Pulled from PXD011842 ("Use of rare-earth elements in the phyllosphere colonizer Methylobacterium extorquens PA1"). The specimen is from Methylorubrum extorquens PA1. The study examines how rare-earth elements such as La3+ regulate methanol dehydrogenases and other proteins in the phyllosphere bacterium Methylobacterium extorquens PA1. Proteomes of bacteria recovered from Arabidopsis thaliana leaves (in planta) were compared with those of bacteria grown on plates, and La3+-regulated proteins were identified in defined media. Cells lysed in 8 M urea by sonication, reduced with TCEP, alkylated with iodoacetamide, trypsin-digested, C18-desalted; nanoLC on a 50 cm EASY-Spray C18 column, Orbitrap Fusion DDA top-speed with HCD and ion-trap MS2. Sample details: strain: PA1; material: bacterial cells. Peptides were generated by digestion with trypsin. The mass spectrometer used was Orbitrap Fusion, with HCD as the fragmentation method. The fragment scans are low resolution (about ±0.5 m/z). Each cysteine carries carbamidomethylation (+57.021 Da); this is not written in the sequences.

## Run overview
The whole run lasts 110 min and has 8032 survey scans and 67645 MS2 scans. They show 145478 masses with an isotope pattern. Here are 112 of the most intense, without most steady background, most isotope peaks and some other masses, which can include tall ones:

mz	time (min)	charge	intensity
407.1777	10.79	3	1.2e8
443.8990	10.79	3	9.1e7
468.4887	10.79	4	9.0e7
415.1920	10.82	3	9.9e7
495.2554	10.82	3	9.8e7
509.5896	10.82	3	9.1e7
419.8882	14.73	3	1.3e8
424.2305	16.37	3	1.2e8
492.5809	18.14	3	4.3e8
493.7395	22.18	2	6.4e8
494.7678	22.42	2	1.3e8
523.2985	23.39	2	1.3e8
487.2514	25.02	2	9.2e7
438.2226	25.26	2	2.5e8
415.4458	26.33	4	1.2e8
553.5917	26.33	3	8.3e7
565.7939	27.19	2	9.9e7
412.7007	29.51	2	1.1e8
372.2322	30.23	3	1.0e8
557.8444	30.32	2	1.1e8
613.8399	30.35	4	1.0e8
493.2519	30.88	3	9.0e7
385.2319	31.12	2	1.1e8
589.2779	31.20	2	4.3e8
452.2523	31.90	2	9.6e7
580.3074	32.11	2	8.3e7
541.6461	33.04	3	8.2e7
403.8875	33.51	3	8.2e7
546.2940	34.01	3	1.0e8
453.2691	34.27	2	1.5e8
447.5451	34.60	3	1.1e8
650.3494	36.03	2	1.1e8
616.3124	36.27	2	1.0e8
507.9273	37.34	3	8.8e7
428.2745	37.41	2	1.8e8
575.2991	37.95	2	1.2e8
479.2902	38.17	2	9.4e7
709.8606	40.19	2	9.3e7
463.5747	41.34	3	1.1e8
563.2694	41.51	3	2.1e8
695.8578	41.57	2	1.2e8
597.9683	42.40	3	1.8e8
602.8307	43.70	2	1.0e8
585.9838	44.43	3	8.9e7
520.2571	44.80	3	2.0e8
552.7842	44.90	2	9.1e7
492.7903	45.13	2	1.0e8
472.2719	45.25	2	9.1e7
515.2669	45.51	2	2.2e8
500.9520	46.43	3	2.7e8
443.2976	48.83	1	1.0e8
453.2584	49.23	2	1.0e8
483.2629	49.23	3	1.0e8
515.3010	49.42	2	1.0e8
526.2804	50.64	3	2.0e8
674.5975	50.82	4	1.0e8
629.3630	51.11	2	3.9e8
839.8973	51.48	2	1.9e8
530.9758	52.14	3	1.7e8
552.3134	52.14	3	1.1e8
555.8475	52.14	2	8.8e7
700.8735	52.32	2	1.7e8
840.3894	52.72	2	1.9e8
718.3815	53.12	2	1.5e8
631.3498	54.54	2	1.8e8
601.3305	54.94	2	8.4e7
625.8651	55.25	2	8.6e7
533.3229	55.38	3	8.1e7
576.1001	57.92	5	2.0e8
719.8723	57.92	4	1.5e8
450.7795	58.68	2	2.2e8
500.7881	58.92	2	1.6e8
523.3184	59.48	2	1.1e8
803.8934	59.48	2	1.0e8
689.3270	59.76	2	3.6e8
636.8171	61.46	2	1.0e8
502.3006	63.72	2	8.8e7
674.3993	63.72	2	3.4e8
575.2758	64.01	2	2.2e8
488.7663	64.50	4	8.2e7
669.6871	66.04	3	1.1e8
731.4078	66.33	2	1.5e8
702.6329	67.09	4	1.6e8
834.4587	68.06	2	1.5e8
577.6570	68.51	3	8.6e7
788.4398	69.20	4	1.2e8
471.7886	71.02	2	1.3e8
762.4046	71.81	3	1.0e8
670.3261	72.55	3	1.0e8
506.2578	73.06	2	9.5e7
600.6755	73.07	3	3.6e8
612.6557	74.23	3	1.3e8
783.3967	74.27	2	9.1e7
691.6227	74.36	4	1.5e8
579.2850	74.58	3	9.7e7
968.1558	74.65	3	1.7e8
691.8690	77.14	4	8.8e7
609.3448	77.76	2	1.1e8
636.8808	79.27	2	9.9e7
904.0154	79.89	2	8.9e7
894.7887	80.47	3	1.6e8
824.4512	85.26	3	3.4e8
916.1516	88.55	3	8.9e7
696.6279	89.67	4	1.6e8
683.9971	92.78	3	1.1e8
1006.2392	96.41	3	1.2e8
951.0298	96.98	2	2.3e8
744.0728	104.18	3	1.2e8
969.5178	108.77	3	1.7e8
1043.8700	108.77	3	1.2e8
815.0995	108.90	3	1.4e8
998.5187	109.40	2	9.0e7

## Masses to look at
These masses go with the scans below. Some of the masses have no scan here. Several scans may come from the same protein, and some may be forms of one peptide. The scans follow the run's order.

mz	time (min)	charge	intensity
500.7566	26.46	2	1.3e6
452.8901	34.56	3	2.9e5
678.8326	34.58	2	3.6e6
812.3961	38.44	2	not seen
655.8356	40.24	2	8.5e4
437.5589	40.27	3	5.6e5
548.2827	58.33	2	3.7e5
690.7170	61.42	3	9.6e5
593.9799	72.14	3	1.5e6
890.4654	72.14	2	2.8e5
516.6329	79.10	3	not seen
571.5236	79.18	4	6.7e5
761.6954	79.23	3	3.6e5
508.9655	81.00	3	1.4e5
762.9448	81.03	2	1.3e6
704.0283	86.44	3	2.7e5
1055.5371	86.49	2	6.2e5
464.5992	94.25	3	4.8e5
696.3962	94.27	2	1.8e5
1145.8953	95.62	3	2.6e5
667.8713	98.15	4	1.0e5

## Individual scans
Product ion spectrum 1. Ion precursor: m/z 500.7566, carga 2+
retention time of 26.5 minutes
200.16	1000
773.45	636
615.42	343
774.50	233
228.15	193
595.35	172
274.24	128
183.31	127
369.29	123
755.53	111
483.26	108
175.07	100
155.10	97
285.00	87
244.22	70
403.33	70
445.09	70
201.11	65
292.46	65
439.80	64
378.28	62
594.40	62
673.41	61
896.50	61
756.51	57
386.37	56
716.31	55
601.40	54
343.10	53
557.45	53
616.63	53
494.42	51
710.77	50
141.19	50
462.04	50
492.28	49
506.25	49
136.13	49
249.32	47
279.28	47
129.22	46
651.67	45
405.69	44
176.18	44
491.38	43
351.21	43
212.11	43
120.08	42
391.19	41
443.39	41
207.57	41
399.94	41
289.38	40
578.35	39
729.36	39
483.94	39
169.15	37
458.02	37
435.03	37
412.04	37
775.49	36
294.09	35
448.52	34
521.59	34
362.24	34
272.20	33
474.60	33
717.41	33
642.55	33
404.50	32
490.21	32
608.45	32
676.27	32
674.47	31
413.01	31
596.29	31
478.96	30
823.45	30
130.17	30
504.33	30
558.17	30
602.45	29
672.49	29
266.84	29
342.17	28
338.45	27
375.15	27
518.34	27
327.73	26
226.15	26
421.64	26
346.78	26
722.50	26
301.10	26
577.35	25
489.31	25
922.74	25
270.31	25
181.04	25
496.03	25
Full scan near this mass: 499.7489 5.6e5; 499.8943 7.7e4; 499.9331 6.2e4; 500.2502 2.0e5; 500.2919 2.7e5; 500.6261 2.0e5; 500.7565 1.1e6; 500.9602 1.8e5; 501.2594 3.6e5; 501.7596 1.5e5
ID: NIGTPDEVR (0.99)
Marked peaks: 175.07 (y1); 200.16 (a2); 228.15 (b2); 274.24 (y2); 285.00 (b3); 369.29 (b4-NH3); 403.33 (y3); 483.26 (b5); 518.34 (y4); 615.42 (y5); 716.31 (y6); 717.41 (y6 iso1); 755.53 (y7-H2O); 756.51 (y7-H2O iso1); 773.45 (y7); 774.50 (y7 iso1)

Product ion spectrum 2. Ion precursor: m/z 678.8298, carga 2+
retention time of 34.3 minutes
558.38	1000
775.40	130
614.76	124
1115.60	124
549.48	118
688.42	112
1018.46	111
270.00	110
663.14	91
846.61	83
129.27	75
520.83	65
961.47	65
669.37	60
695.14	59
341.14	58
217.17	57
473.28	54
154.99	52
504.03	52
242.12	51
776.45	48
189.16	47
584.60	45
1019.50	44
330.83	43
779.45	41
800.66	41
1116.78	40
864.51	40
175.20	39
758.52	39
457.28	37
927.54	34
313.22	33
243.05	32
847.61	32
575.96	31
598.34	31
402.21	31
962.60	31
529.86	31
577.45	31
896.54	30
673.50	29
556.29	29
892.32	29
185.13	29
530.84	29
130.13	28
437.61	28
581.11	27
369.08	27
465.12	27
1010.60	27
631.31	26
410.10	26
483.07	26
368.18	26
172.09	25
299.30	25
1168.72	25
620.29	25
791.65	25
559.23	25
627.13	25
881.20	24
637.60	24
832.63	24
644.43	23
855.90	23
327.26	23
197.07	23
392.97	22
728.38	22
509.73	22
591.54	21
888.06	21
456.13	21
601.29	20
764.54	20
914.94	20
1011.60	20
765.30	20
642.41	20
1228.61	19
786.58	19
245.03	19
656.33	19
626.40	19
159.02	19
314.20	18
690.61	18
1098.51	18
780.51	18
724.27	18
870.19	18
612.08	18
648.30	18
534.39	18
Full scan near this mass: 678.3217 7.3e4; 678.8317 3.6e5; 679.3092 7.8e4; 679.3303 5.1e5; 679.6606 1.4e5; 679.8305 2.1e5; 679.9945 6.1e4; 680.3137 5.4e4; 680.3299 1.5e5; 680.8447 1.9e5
ID: GALPGDASGNDNLR (0.99)
Marked peaks: 175.20 (y1); 242.12 (b3); 368.18 (a5); 402.21 (y3); 549.48 (y11-H2O++); 558.38 (y11++); 614.76 (y12++); 631.31 (y5); 669.37 (b8); 688.42 (y6); 775.40 (y7); 776.45 (y7 iso1); 846.61 (y8); 847.61 (y8 iso1); 961.47 (y9); 962.60 (y9 iso1); 1018.46 (y10); 1019.50 (y10 iso1); 1115.60 (y11); 1116.78 (y11 iso1)

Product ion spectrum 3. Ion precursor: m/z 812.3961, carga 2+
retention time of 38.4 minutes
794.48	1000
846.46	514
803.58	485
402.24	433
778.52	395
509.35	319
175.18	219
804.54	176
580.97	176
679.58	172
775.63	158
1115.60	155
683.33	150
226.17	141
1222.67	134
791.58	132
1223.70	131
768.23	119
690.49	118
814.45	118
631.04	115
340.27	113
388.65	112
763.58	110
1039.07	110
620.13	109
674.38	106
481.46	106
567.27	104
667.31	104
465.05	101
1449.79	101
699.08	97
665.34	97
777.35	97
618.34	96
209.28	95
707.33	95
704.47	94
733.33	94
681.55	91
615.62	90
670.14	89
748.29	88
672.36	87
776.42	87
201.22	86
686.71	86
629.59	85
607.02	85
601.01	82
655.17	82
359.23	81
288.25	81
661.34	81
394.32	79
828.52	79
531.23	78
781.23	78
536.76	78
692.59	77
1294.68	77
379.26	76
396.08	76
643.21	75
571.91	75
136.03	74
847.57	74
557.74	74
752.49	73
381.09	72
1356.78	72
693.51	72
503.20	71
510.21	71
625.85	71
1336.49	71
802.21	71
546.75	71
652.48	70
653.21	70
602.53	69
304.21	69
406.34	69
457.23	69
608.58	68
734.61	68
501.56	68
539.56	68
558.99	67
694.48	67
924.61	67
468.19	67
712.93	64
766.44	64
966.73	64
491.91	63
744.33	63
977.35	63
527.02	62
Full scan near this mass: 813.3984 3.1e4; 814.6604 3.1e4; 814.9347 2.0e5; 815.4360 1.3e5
Against scan 2, this peptide measures about 267.13 Da heavier. Recurring here: that scan's y1, y3, y7, y8 and y11. Moved by the same mass: that scan's b3 to 509.35 (b5 here).
ID: (-17.03)-QRGALPGDASGNDNLR (0.99)
Marked peaks: 175.18 (y1); 288.25 (y2); 379.26 (b4-NH3); 396.08 (b4); 402.24 (y3); 481.46 (y9++ or a5); 509.35 (b5); 510.21 (b5 iso1); 775.63 (y7); 778.52 (b8); 803.58 (precursor-H2O++); 828.52 (y8-H2O); 846.46 (y8); 847.57 (y8 iso1); 1115.60 (y11); 1222.67 (b13); 1336.49 (b14); 1356.78 (y14); 1449.79 (b15)

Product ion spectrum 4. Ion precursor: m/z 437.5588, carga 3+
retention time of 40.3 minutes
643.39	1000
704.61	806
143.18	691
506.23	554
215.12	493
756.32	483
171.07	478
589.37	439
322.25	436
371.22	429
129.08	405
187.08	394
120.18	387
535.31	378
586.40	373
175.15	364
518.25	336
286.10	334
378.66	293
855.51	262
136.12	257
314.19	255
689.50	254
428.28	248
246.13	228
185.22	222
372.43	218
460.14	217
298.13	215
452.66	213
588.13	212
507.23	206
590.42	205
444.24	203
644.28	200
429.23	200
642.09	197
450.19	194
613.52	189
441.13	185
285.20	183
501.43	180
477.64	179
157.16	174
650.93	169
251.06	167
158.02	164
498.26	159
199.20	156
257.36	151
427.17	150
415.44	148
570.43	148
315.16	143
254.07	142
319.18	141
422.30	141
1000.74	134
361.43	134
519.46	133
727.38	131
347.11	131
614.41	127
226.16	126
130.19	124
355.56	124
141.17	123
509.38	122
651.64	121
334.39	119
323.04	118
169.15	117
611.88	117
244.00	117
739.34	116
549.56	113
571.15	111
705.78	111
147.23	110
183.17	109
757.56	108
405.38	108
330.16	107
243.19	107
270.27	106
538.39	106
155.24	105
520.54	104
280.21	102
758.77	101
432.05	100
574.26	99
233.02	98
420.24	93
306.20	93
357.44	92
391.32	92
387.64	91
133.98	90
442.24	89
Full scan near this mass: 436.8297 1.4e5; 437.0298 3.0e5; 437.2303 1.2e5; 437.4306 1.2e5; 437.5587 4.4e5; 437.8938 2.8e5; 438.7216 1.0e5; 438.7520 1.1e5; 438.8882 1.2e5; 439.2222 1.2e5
ID: AGIDVVLHCNGR (0.99)
Marked peaks: 129.08 (b2); 157.16 (y1-H2O); 175.15 (y1); 286.10 (y7+++); 322.25 (y5++); 378.66 (y6++); 428.28 (y7++ or a5); 506.23 (y4); 507.23 (y4 iso1); 535.31 (y9++); 643.39 (y5); 644.28 (y5 iso1); 756.32 (y6); 855.51 (y7)

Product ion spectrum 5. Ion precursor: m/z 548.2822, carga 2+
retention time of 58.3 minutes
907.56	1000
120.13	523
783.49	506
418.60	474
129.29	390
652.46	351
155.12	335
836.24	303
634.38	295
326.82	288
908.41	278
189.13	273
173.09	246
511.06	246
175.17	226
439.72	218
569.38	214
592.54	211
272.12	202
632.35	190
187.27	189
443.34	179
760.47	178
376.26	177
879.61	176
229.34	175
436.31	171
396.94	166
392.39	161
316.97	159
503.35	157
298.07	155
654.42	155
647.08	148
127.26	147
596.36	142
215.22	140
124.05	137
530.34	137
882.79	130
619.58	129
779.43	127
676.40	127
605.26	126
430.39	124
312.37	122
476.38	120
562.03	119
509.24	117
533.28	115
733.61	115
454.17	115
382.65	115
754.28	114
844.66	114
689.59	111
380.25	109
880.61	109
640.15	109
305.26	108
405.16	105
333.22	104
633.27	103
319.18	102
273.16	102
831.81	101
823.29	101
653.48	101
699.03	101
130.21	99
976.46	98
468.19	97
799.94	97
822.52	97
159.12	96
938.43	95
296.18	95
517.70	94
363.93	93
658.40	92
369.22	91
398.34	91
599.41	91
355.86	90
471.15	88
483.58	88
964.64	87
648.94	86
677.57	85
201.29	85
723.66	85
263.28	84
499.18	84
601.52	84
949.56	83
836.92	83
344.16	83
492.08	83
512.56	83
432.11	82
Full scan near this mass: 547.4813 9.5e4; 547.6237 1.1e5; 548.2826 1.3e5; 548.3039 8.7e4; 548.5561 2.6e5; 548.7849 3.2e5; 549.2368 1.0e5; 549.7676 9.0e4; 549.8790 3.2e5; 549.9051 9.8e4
ID: ARFDAAFGAVA (0.30); or other (0.70)
Marked peaks: 120.13 (immonium F); 189.13 (y2); 418.60 (b8++); 632.35 (b6); 633.27 (b6 iso1); 779.43 (b7); 836.24 (b8); 907.56 (b9); 908.41 (b9 iso1)

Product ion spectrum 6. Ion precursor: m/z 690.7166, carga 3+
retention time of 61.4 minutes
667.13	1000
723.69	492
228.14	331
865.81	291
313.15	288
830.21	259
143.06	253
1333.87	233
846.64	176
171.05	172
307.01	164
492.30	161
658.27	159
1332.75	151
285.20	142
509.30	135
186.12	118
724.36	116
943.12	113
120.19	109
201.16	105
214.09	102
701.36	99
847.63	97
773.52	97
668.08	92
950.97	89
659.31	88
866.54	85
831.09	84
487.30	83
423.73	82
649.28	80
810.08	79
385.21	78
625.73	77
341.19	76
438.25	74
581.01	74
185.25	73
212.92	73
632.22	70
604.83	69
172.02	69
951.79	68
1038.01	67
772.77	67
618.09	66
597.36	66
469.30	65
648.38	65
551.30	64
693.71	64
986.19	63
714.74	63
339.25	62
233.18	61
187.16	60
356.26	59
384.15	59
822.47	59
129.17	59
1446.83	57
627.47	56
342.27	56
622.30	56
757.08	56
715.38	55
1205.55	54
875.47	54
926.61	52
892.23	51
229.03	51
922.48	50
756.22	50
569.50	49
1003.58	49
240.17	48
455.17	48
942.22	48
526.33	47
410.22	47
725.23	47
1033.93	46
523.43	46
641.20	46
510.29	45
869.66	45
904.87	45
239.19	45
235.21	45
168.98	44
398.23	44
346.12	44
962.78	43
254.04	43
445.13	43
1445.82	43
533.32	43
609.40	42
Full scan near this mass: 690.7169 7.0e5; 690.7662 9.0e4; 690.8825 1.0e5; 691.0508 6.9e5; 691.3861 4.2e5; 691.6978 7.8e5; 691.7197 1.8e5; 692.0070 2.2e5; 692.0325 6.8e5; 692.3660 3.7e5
ID: VAGLANVLPSSTNPTRPFTK (0.99)
Marked peaks: 120.19 (immonium F); 143.06 (a2); 171.05 (b2); 228.14 (b3); 313.15 (a4 or b7++); 341.19 (b4); 423.73 (y7++); 492.30 (y4); 509.30 (b6-NH3); 510.29 (b6-NH3 iso1); 526.33 (b6); 648.38 (y5); 667.13 (y12++); 723.69 (y13++); 830.21 (y15++); 846.64 (y7); 847.63 (y7 iso1); 865.81 (y16++); 950.97 (y18++); 986.19 (y19++); 1332.75 (y12); 1445.82 (y13)

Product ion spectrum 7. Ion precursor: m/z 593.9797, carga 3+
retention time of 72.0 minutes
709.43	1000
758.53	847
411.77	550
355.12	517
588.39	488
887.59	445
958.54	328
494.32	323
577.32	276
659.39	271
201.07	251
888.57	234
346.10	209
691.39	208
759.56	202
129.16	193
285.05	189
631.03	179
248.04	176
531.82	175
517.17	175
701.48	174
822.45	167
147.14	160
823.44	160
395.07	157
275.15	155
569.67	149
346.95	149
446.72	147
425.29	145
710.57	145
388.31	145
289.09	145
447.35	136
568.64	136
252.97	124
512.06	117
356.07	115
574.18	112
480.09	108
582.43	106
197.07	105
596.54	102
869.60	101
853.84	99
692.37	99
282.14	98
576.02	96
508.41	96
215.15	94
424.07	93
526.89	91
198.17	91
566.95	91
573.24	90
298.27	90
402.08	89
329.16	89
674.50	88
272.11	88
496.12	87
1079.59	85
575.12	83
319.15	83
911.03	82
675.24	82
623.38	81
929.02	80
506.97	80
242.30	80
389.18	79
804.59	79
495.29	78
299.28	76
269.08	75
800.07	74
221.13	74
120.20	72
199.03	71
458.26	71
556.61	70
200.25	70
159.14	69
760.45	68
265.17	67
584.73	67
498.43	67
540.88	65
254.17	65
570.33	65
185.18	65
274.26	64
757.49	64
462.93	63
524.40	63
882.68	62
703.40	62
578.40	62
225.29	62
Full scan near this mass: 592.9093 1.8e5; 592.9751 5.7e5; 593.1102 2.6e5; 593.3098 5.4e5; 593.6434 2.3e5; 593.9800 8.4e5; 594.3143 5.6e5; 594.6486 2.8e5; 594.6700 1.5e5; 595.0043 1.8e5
ID: HDAAVTNLAEGLAELGAK (0.99)
Marked peaks: 129.16 (y1-H2O); 147.14 (y1); 275.15 (y3); 298.27 (b6++); 355.12 (b7++); 388.31 (y4); 411.77 (b8++); 447.35 (b9++); 480.09 (y10++); 494.32 (b5); 495.29 (b5 iso1); 512.06 (b10++); 570.33 (y6-H2O); 577.32 (b6-H2O); 578.40 (b6-H2O iso1); 588.39 (y6); 623.38 (b13-H2O++); 691.39 (b7-H2O); 701.48 (y7); 709.43 (b7); 710.57 (b7 iso1); 758.53 (y8); 759.56 (y8 iso1); 822.45 (b8); 887.59 (y9); 888.57 (y9 iso1); 958.54 (y10); 1079.59 (b11)

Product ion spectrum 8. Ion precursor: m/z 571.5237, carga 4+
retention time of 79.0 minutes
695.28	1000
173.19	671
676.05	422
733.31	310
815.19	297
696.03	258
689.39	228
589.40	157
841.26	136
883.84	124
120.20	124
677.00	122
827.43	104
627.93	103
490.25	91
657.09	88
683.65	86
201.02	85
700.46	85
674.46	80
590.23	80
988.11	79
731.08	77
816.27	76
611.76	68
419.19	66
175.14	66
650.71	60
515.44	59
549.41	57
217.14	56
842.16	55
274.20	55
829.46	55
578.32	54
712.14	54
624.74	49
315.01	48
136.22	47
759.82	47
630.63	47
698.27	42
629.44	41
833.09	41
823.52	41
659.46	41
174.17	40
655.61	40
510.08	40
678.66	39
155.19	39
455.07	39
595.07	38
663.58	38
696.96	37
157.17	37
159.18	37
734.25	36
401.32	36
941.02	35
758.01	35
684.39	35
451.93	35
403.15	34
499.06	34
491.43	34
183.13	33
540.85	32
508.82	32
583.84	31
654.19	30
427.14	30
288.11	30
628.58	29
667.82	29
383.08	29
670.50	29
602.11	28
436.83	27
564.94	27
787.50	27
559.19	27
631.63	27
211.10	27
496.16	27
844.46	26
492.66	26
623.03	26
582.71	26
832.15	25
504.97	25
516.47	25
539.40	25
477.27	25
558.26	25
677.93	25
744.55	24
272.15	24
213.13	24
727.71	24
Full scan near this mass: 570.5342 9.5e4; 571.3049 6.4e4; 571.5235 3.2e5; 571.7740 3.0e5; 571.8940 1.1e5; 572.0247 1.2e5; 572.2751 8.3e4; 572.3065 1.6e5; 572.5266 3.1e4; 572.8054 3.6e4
ID: SIDSDHYDERLEGYLAMLR (0.99)
Marked peaks: 173.19 (a2); 175.14 (y1); 201.02 (b2); 403.15 (b4); 419.19 (y3); 490.25 (y4); 491.43 (y4 iso1); 589.40 (y14+++); 627.93 (y15+++); 657.09 (y16+++ or b11-H2O++); 676.05 (y11++); 695.28 (y17+++); 733.31 (y12++); 815.19 (y13++); 823.52 (y7); 841.26 (b14++); 883.84 (y14++)

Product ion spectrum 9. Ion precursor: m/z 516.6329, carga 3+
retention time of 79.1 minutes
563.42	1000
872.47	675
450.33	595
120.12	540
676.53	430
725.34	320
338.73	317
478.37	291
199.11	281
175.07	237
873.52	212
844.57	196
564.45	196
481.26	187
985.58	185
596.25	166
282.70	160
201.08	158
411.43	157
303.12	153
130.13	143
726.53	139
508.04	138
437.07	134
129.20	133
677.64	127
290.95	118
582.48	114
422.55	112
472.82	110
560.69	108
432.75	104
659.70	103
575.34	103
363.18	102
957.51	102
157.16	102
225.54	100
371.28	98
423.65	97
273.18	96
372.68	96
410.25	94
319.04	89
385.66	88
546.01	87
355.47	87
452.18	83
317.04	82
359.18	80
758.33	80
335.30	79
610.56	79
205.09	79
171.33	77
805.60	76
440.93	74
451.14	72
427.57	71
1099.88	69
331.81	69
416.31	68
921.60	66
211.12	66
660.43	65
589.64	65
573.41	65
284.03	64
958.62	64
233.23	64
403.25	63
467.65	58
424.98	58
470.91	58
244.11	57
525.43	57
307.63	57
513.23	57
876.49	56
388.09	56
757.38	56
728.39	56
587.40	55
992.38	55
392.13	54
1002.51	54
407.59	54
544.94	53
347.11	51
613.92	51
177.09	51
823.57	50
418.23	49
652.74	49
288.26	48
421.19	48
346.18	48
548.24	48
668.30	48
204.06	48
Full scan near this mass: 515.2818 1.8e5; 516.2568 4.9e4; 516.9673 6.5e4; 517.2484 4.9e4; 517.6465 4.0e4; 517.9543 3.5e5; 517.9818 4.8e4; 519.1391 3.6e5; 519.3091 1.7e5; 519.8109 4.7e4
ID: DLRPWGFILFKR (0.99)
Marked peaks: 120.12 (immonium F); 157.16 (y1-H2O); 175.07 (y1); 201.08 (a2); 211.12 (b2-H2O); 303.12 (y2); 338.73 (y5++); 363.18 (b6++); 437.07 (b7++); 450.33 (y3); 451.14 (y3 iso1); 478.37 (y11+++); 563.42 (y4); 564.45 (y4 iso1); 582.48 (y9++); 660.43 (y10++); 668.30 (b5); 676.53 (y5); 677.64 (y5 iso1); 725.34 (b6); 726.53 (b6 iso1); 823.57 (y6); 872.47 (b7); 873.52 (b7 iso1); 985.58 (b8)

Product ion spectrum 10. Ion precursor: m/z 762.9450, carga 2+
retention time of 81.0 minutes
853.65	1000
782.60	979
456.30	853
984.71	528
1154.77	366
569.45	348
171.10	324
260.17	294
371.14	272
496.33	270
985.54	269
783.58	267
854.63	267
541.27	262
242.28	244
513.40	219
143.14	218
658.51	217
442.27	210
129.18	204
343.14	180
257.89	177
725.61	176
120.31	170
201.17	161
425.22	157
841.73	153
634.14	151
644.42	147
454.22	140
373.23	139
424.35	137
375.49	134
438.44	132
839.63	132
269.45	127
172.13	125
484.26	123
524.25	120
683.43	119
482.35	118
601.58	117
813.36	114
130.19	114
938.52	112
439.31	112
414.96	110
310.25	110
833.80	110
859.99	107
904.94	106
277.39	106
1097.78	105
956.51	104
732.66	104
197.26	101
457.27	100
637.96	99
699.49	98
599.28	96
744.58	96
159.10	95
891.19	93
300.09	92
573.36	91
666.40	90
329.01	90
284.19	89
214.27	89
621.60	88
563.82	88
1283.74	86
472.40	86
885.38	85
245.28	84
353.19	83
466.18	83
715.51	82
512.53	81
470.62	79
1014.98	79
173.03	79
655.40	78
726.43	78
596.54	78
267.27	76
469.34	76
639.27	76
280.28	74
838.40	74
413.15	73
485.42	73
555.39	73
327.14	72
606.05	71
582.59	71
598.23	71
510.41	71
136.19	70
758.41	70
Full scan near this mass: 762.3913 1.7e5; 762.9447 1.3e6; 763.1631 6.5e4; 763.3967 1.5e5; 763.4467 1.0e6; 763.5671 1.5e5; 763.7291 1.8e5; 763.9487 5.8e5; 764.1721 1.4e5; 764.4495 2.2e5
ID: AVAEGLMAGGVLPVIK (0.99)
Marked peaks: 129.18 (y1-H2O); 143.14 (a2); 171.10 (b2); 214.27 (a3); 242.28 (b3 or y2-H2O); 260.17 (y2); 353.19 (b4-H2O); 371.14 (b4); 438.44 (y4-H2O); 456.30 (y4); 457.27 (y4 iso1); 513.40 (a6); 541.27 (b6); 569.45 (y5); 644.42 (a7); 655.40 (b7-NH3); 725.61 (y7); 726.43 (y7 iso1); 782.60 (y8); 783.58 (y8 iso1); 853.65 (y9); 854.63 (y9 iso1); 938.52 (b11-H2O); 956.51 (b11); 984.71 (y10); 985.54 (y10 iso1); 1097.78 (y11); 1154.77 (y12); 1283.74 (y13)

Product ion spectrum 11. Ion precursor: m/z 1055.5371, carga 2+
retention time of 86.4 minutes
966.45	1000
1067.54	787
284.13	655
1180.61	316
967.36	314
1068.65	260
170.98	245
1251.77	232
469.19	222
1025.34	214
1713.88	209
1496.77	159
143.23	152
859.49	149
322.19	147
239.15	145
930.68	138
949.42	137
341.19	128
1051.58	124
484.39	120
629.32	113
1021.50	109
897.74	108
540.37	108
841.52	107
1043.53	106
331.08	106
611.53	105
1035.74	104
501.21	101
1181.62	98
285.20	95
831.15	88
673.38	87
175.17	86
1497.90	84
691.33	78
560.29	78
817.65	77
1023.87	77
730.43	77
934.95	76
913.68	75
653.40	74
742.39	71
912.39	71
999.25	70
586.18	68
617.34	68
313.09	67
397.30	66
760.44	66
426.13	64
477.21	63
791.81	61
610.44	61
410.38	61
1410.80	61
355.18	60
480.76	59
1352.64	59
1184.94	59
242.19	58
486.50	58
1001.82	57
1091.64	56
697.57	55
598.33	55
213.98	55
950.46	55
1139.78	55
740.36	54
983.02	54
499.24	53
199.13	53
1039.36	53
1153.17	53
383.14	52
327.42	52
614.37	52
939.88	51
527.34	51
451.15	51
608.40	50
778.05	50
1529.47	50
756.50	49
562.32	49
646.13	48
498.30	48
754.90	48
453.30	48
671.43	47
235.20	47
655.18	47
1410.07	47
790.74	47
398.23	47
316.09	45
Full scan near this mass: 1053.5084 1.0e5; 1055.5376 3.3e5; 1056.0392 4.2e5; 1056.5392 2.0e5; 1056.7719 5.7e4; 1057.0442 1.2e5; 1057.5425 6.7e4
ID: AVILGCSGTALTPEEAAFFR (0.99)
Marked peaks: 143.23 (a2); 170.98 (b2); 175.17 (y1); 284.13 (b3); 322.19 (y2); 397.30 (b4); 469.19 (y3); 540.37 (y4); 611.53 (y5); 614.37 (b6); 673.38 (a7); 730.43 (a8); 841.52 (b9-H2O); 859.49 (b9); 912.39 (b10-H2O); 930.68 (b10); 949.42 (y8-NH3); 950.46 (y8-NH3 iso1); 966.45 (y8); 967.36 (y8 iso1); 1043.53 (b11); 1067.54 (y9); 1068.65 (y9 iso1); 1180.61 (y10); 1181.62 (y10 iso1); 1251.77 (y11); 1496.77 (y14); 1497.90 (y14 iso1); 1713.88 (y16)

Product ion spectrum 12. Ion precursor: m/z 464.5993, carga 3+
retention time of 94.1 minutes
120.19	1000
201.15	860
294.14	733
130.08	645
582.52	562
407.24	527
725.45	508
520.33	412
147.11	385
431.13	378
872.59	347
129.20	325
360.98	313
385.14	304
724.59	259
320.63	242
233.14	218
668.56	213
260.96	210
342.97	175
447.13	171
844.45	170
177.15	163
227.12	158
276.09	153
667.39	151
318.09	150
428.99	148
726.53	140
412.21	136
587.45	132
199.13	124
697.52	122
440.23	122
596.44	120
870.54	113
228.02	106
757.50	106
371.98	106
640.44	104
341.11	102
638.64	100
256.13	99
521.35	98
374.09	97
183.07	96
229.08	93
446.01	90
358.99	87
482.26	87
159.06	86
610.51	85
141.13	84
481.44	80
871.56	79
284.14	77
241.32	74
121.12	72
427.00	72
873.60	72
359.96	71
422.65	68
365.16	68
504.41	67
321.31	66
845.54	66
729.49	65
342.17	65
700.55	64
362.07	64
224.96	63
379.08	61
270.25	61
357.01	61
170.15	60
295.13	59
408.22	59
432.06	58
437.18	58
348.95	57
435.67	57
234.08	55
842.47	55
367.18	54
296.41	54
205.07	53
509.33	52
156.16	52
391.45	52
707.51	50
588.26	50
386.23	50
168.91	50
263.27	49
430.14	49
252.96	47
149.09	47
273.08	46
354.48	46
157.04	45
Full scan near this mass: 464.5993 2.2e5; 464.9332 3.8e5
Compared with scan 9, the neutral mass is about 156.10 Da lighter. The peaks in common include scan 9's b6 and b7. Moved by the same mass, divided by the ion's charge: scan 9's y2 to 147.11 (y1 here), y3 to 294.14 (y2 here), y4 to 407.24 (y3 here), y5 to 520.33 (y4 here), y5++ to 260.96 (y4++ here).
ID: DLRPWGFILFK (0.99)
Marked peaks: 120.19 (immonium F); 129.20 (y1-H2O); 147.11 (y1); 159.06 (immonium W); 201.15 (a2); 260.96 (y4++); 276.09 (y2-H2O); 294.14 (y2); 367.18 (b3-H2O); 385.14 (b3); 386.23 (b3 iso1); 407.24 (y3); 408.22 (y3 iso1); 482.26 (b4); 504.41 (y8++); 520.33 (y4); 521.35 (y4 iso1); 582.52 (y9++); 667.39 (y5); 724.59 (y6); 725.45 (b6); 726.53 (b6 iso1); 872.59 (b7); 873.60 (b7 iso1)

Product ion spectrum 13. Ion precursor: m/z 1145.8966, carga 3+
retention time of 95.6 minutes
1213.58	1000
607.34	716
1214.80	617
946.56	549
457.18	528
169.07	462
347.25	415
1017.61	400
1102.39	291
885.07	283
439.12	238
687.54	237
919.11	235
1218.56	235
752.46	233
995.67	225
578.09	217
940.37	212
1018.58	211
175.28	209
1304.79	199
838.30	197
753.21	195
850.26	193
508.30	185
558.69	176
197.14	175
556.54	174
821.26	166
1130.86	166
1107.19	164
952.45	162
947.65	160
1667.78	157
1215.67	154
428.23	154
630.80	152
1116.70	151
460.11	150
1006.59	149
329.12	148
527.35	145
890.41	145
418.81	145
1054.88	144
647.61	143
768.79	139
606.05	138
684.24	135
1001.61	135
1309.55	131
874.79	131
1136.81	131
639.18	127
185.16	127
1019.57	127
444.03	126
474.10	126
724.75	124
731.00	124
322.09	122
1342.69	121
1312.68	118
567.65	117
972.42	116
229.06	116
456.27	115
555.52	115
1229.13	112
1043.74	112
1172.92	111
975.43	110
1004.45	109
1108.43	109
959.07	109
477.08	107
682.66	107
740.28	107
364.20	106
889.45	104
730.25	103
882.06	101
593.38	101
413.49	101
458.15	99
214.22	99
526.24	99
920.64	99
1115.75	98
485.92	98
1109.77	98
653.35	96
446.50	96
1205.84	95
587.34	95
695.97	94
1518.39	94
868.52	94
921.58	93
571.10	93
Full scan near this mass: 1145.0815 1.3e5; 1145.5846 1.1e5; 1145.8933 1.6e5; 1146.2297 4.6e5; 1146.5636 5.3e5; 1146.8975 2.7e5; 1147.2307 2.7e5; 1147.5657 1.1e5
ID: LMAHDLASVGINVDCAPMLDVPVAGSDNIIGDR (0.98)
Marked peaks: 175.28 (y1); 347.25 (y3); 607.34 (y12++); 687.54 (y6); 752.46 (b7); 885.07 (y17++); 889.45 (y8); 920.64 (y18++ or b9-H2O); 946.56 (y9); 947.65 (y9 iso1); 995.67 (b10); 1017.61 (y10); 1018.58 (y10 iso1); 1116.70 (y11); 1213.58 (y12); 1304.79 (b13-NH3); 1312.68 (y13); 1342.69 (y26++)

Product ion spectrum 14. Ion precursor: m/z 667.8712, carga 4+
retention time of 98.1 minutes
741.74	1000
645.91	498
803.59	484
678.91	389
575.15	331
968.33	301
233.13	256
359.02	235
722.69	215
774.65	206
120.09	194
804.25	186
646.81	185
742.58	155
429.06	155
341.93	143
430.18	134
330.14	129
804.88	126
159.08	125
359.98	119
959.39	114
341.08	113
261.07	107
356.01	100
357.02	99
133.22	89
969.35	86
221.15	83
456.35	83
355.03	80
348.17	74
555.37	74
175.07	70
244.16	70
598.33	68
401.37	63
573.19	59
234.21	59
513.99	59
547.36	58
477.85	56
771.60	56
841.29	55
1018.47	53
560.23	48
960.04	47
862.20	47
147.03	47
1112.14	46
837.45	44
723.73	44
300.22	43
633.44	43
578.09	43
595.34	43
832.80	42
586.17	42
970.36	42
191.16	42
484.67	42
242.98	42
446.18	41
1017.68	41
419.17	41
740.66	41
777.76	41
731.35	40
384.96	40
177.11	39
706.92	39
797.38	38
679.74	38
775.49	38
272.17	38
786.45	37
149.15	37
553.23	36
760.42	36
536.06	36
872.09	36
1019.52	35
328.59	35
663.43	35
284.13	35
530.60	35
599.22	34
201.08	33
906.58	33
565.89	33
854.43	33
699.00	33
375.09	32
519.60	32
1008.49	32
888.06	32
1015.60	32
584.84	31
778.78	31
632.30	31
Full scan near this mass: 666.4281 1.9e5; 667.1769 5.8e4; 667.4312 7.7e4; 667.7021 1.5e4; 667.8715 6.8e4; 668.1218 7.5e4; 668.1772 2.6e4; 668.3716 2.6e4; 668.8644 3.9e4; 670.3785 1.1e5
ID: none found

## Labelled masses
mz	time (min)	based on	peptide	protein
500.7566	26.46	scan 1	NIGTPDEVR	beta-N-acetylhexosaminidase (B7KWG9)
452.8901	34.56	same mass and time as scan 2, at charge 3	GALPGDASGNDNLR	ureC
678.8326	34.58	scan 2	GALPGDASGNDNLR	ureC
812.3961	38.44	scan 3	(-17.03)-QRGALPGDASGNDNLR	ureC
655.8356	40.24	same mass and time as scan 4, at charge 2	AGIDVVLHCNGR	beta-N-acetylhexosaminidase (B7KWG9)
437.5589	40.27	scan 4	AGIDVVLHCNGR	beta-N-acetylhexosaminidase (B7KWG9)
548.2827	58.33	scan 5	ARFDAAFGAVA (only a guess)	beta-N-acetylhexosaminidase (B7KWG9), if the peptide is right
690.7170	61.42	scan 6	VAGLANVLPSSTNPTRPFTK	ureC
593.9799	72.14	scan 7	HDAAVTNLAEGLAELGAK	Uncharacterized protein (A0A1S1P8M5)
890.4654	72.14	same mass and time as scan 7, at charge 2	HDAAVTNLAEGLAELGAK	Uncharacterized protein (A0A1S1P8M5)
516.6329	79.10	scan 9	DLRPWGFILFKR	beta-N-acetylhexosaminidase (B7KWG9)
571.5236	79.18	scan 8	SIDSDHYDERLEGYLAMLR	Uncharacterized protein (A0A1S1P8M5)
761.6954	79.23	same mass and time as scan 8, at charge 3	SIDSDHYDERLEGYLAMLR	Uncharacterized protein (A0A1S1P8M5)
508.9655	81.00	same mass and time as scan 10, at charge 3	AVAEGLMAGGVLPVIK	beta-N-acetylhexosaminidase (B7KWG9)
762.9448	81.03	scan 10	AVAEGLMAGGVLPVIK	beta-N-acetylhexosaminidase (B7KWG9)
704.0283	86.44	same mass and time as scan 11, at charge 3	AVILGCSGTALTPEEAAFFR	beta-N-acetylhexosaminidase (B7KWG9)
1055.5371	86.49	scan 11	AVILGCSGTALTPEEAAFFR	beta-N-acetylhexosaminidase (B7KWG9)
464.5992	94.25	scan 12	DLRPWGFILFK	beta-N-acetylhexosaminidase (B7KWG9)
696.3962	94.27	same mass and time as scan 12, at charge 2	DLRPWGFILFK	beta-N-acetylhexosaminidase (B7KWG9)
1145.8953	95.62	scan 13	LMAHDLASVGINVDCAPMLDVPVAGSDNIIGDR	beta-N-acetylhexosaminidase (B7KWG9)
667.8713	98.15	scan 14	unlabelled	-

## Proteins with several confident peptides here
- Scans 1, 4, 9, 10, 11, 12 and 13: 7 peptides of beta-N-acetylhexosaminidase (Mchl_3707, B7KWG9, Methylorubrum extorquens). These scans cover residues 14-54, 114-146, 161-176 and 280-291 of its 343 residues. Scan 5 may belong here too.
- Scans 2, 3 and 6: 3 peptides of Urease subunit alpha (ureC, A0AAX3W9K3, Methylorubrum extorquens). These scans cover residues 294-313 and 391-406 of its 575 residues.
- Scans 7 and 8: 2 peptides of Uncharacterized protein (BK022_04880, A0A1S1P8M5, Methylorubrum extorquens). These scans cover residues 17-34 and 51-69 of its 102 residues.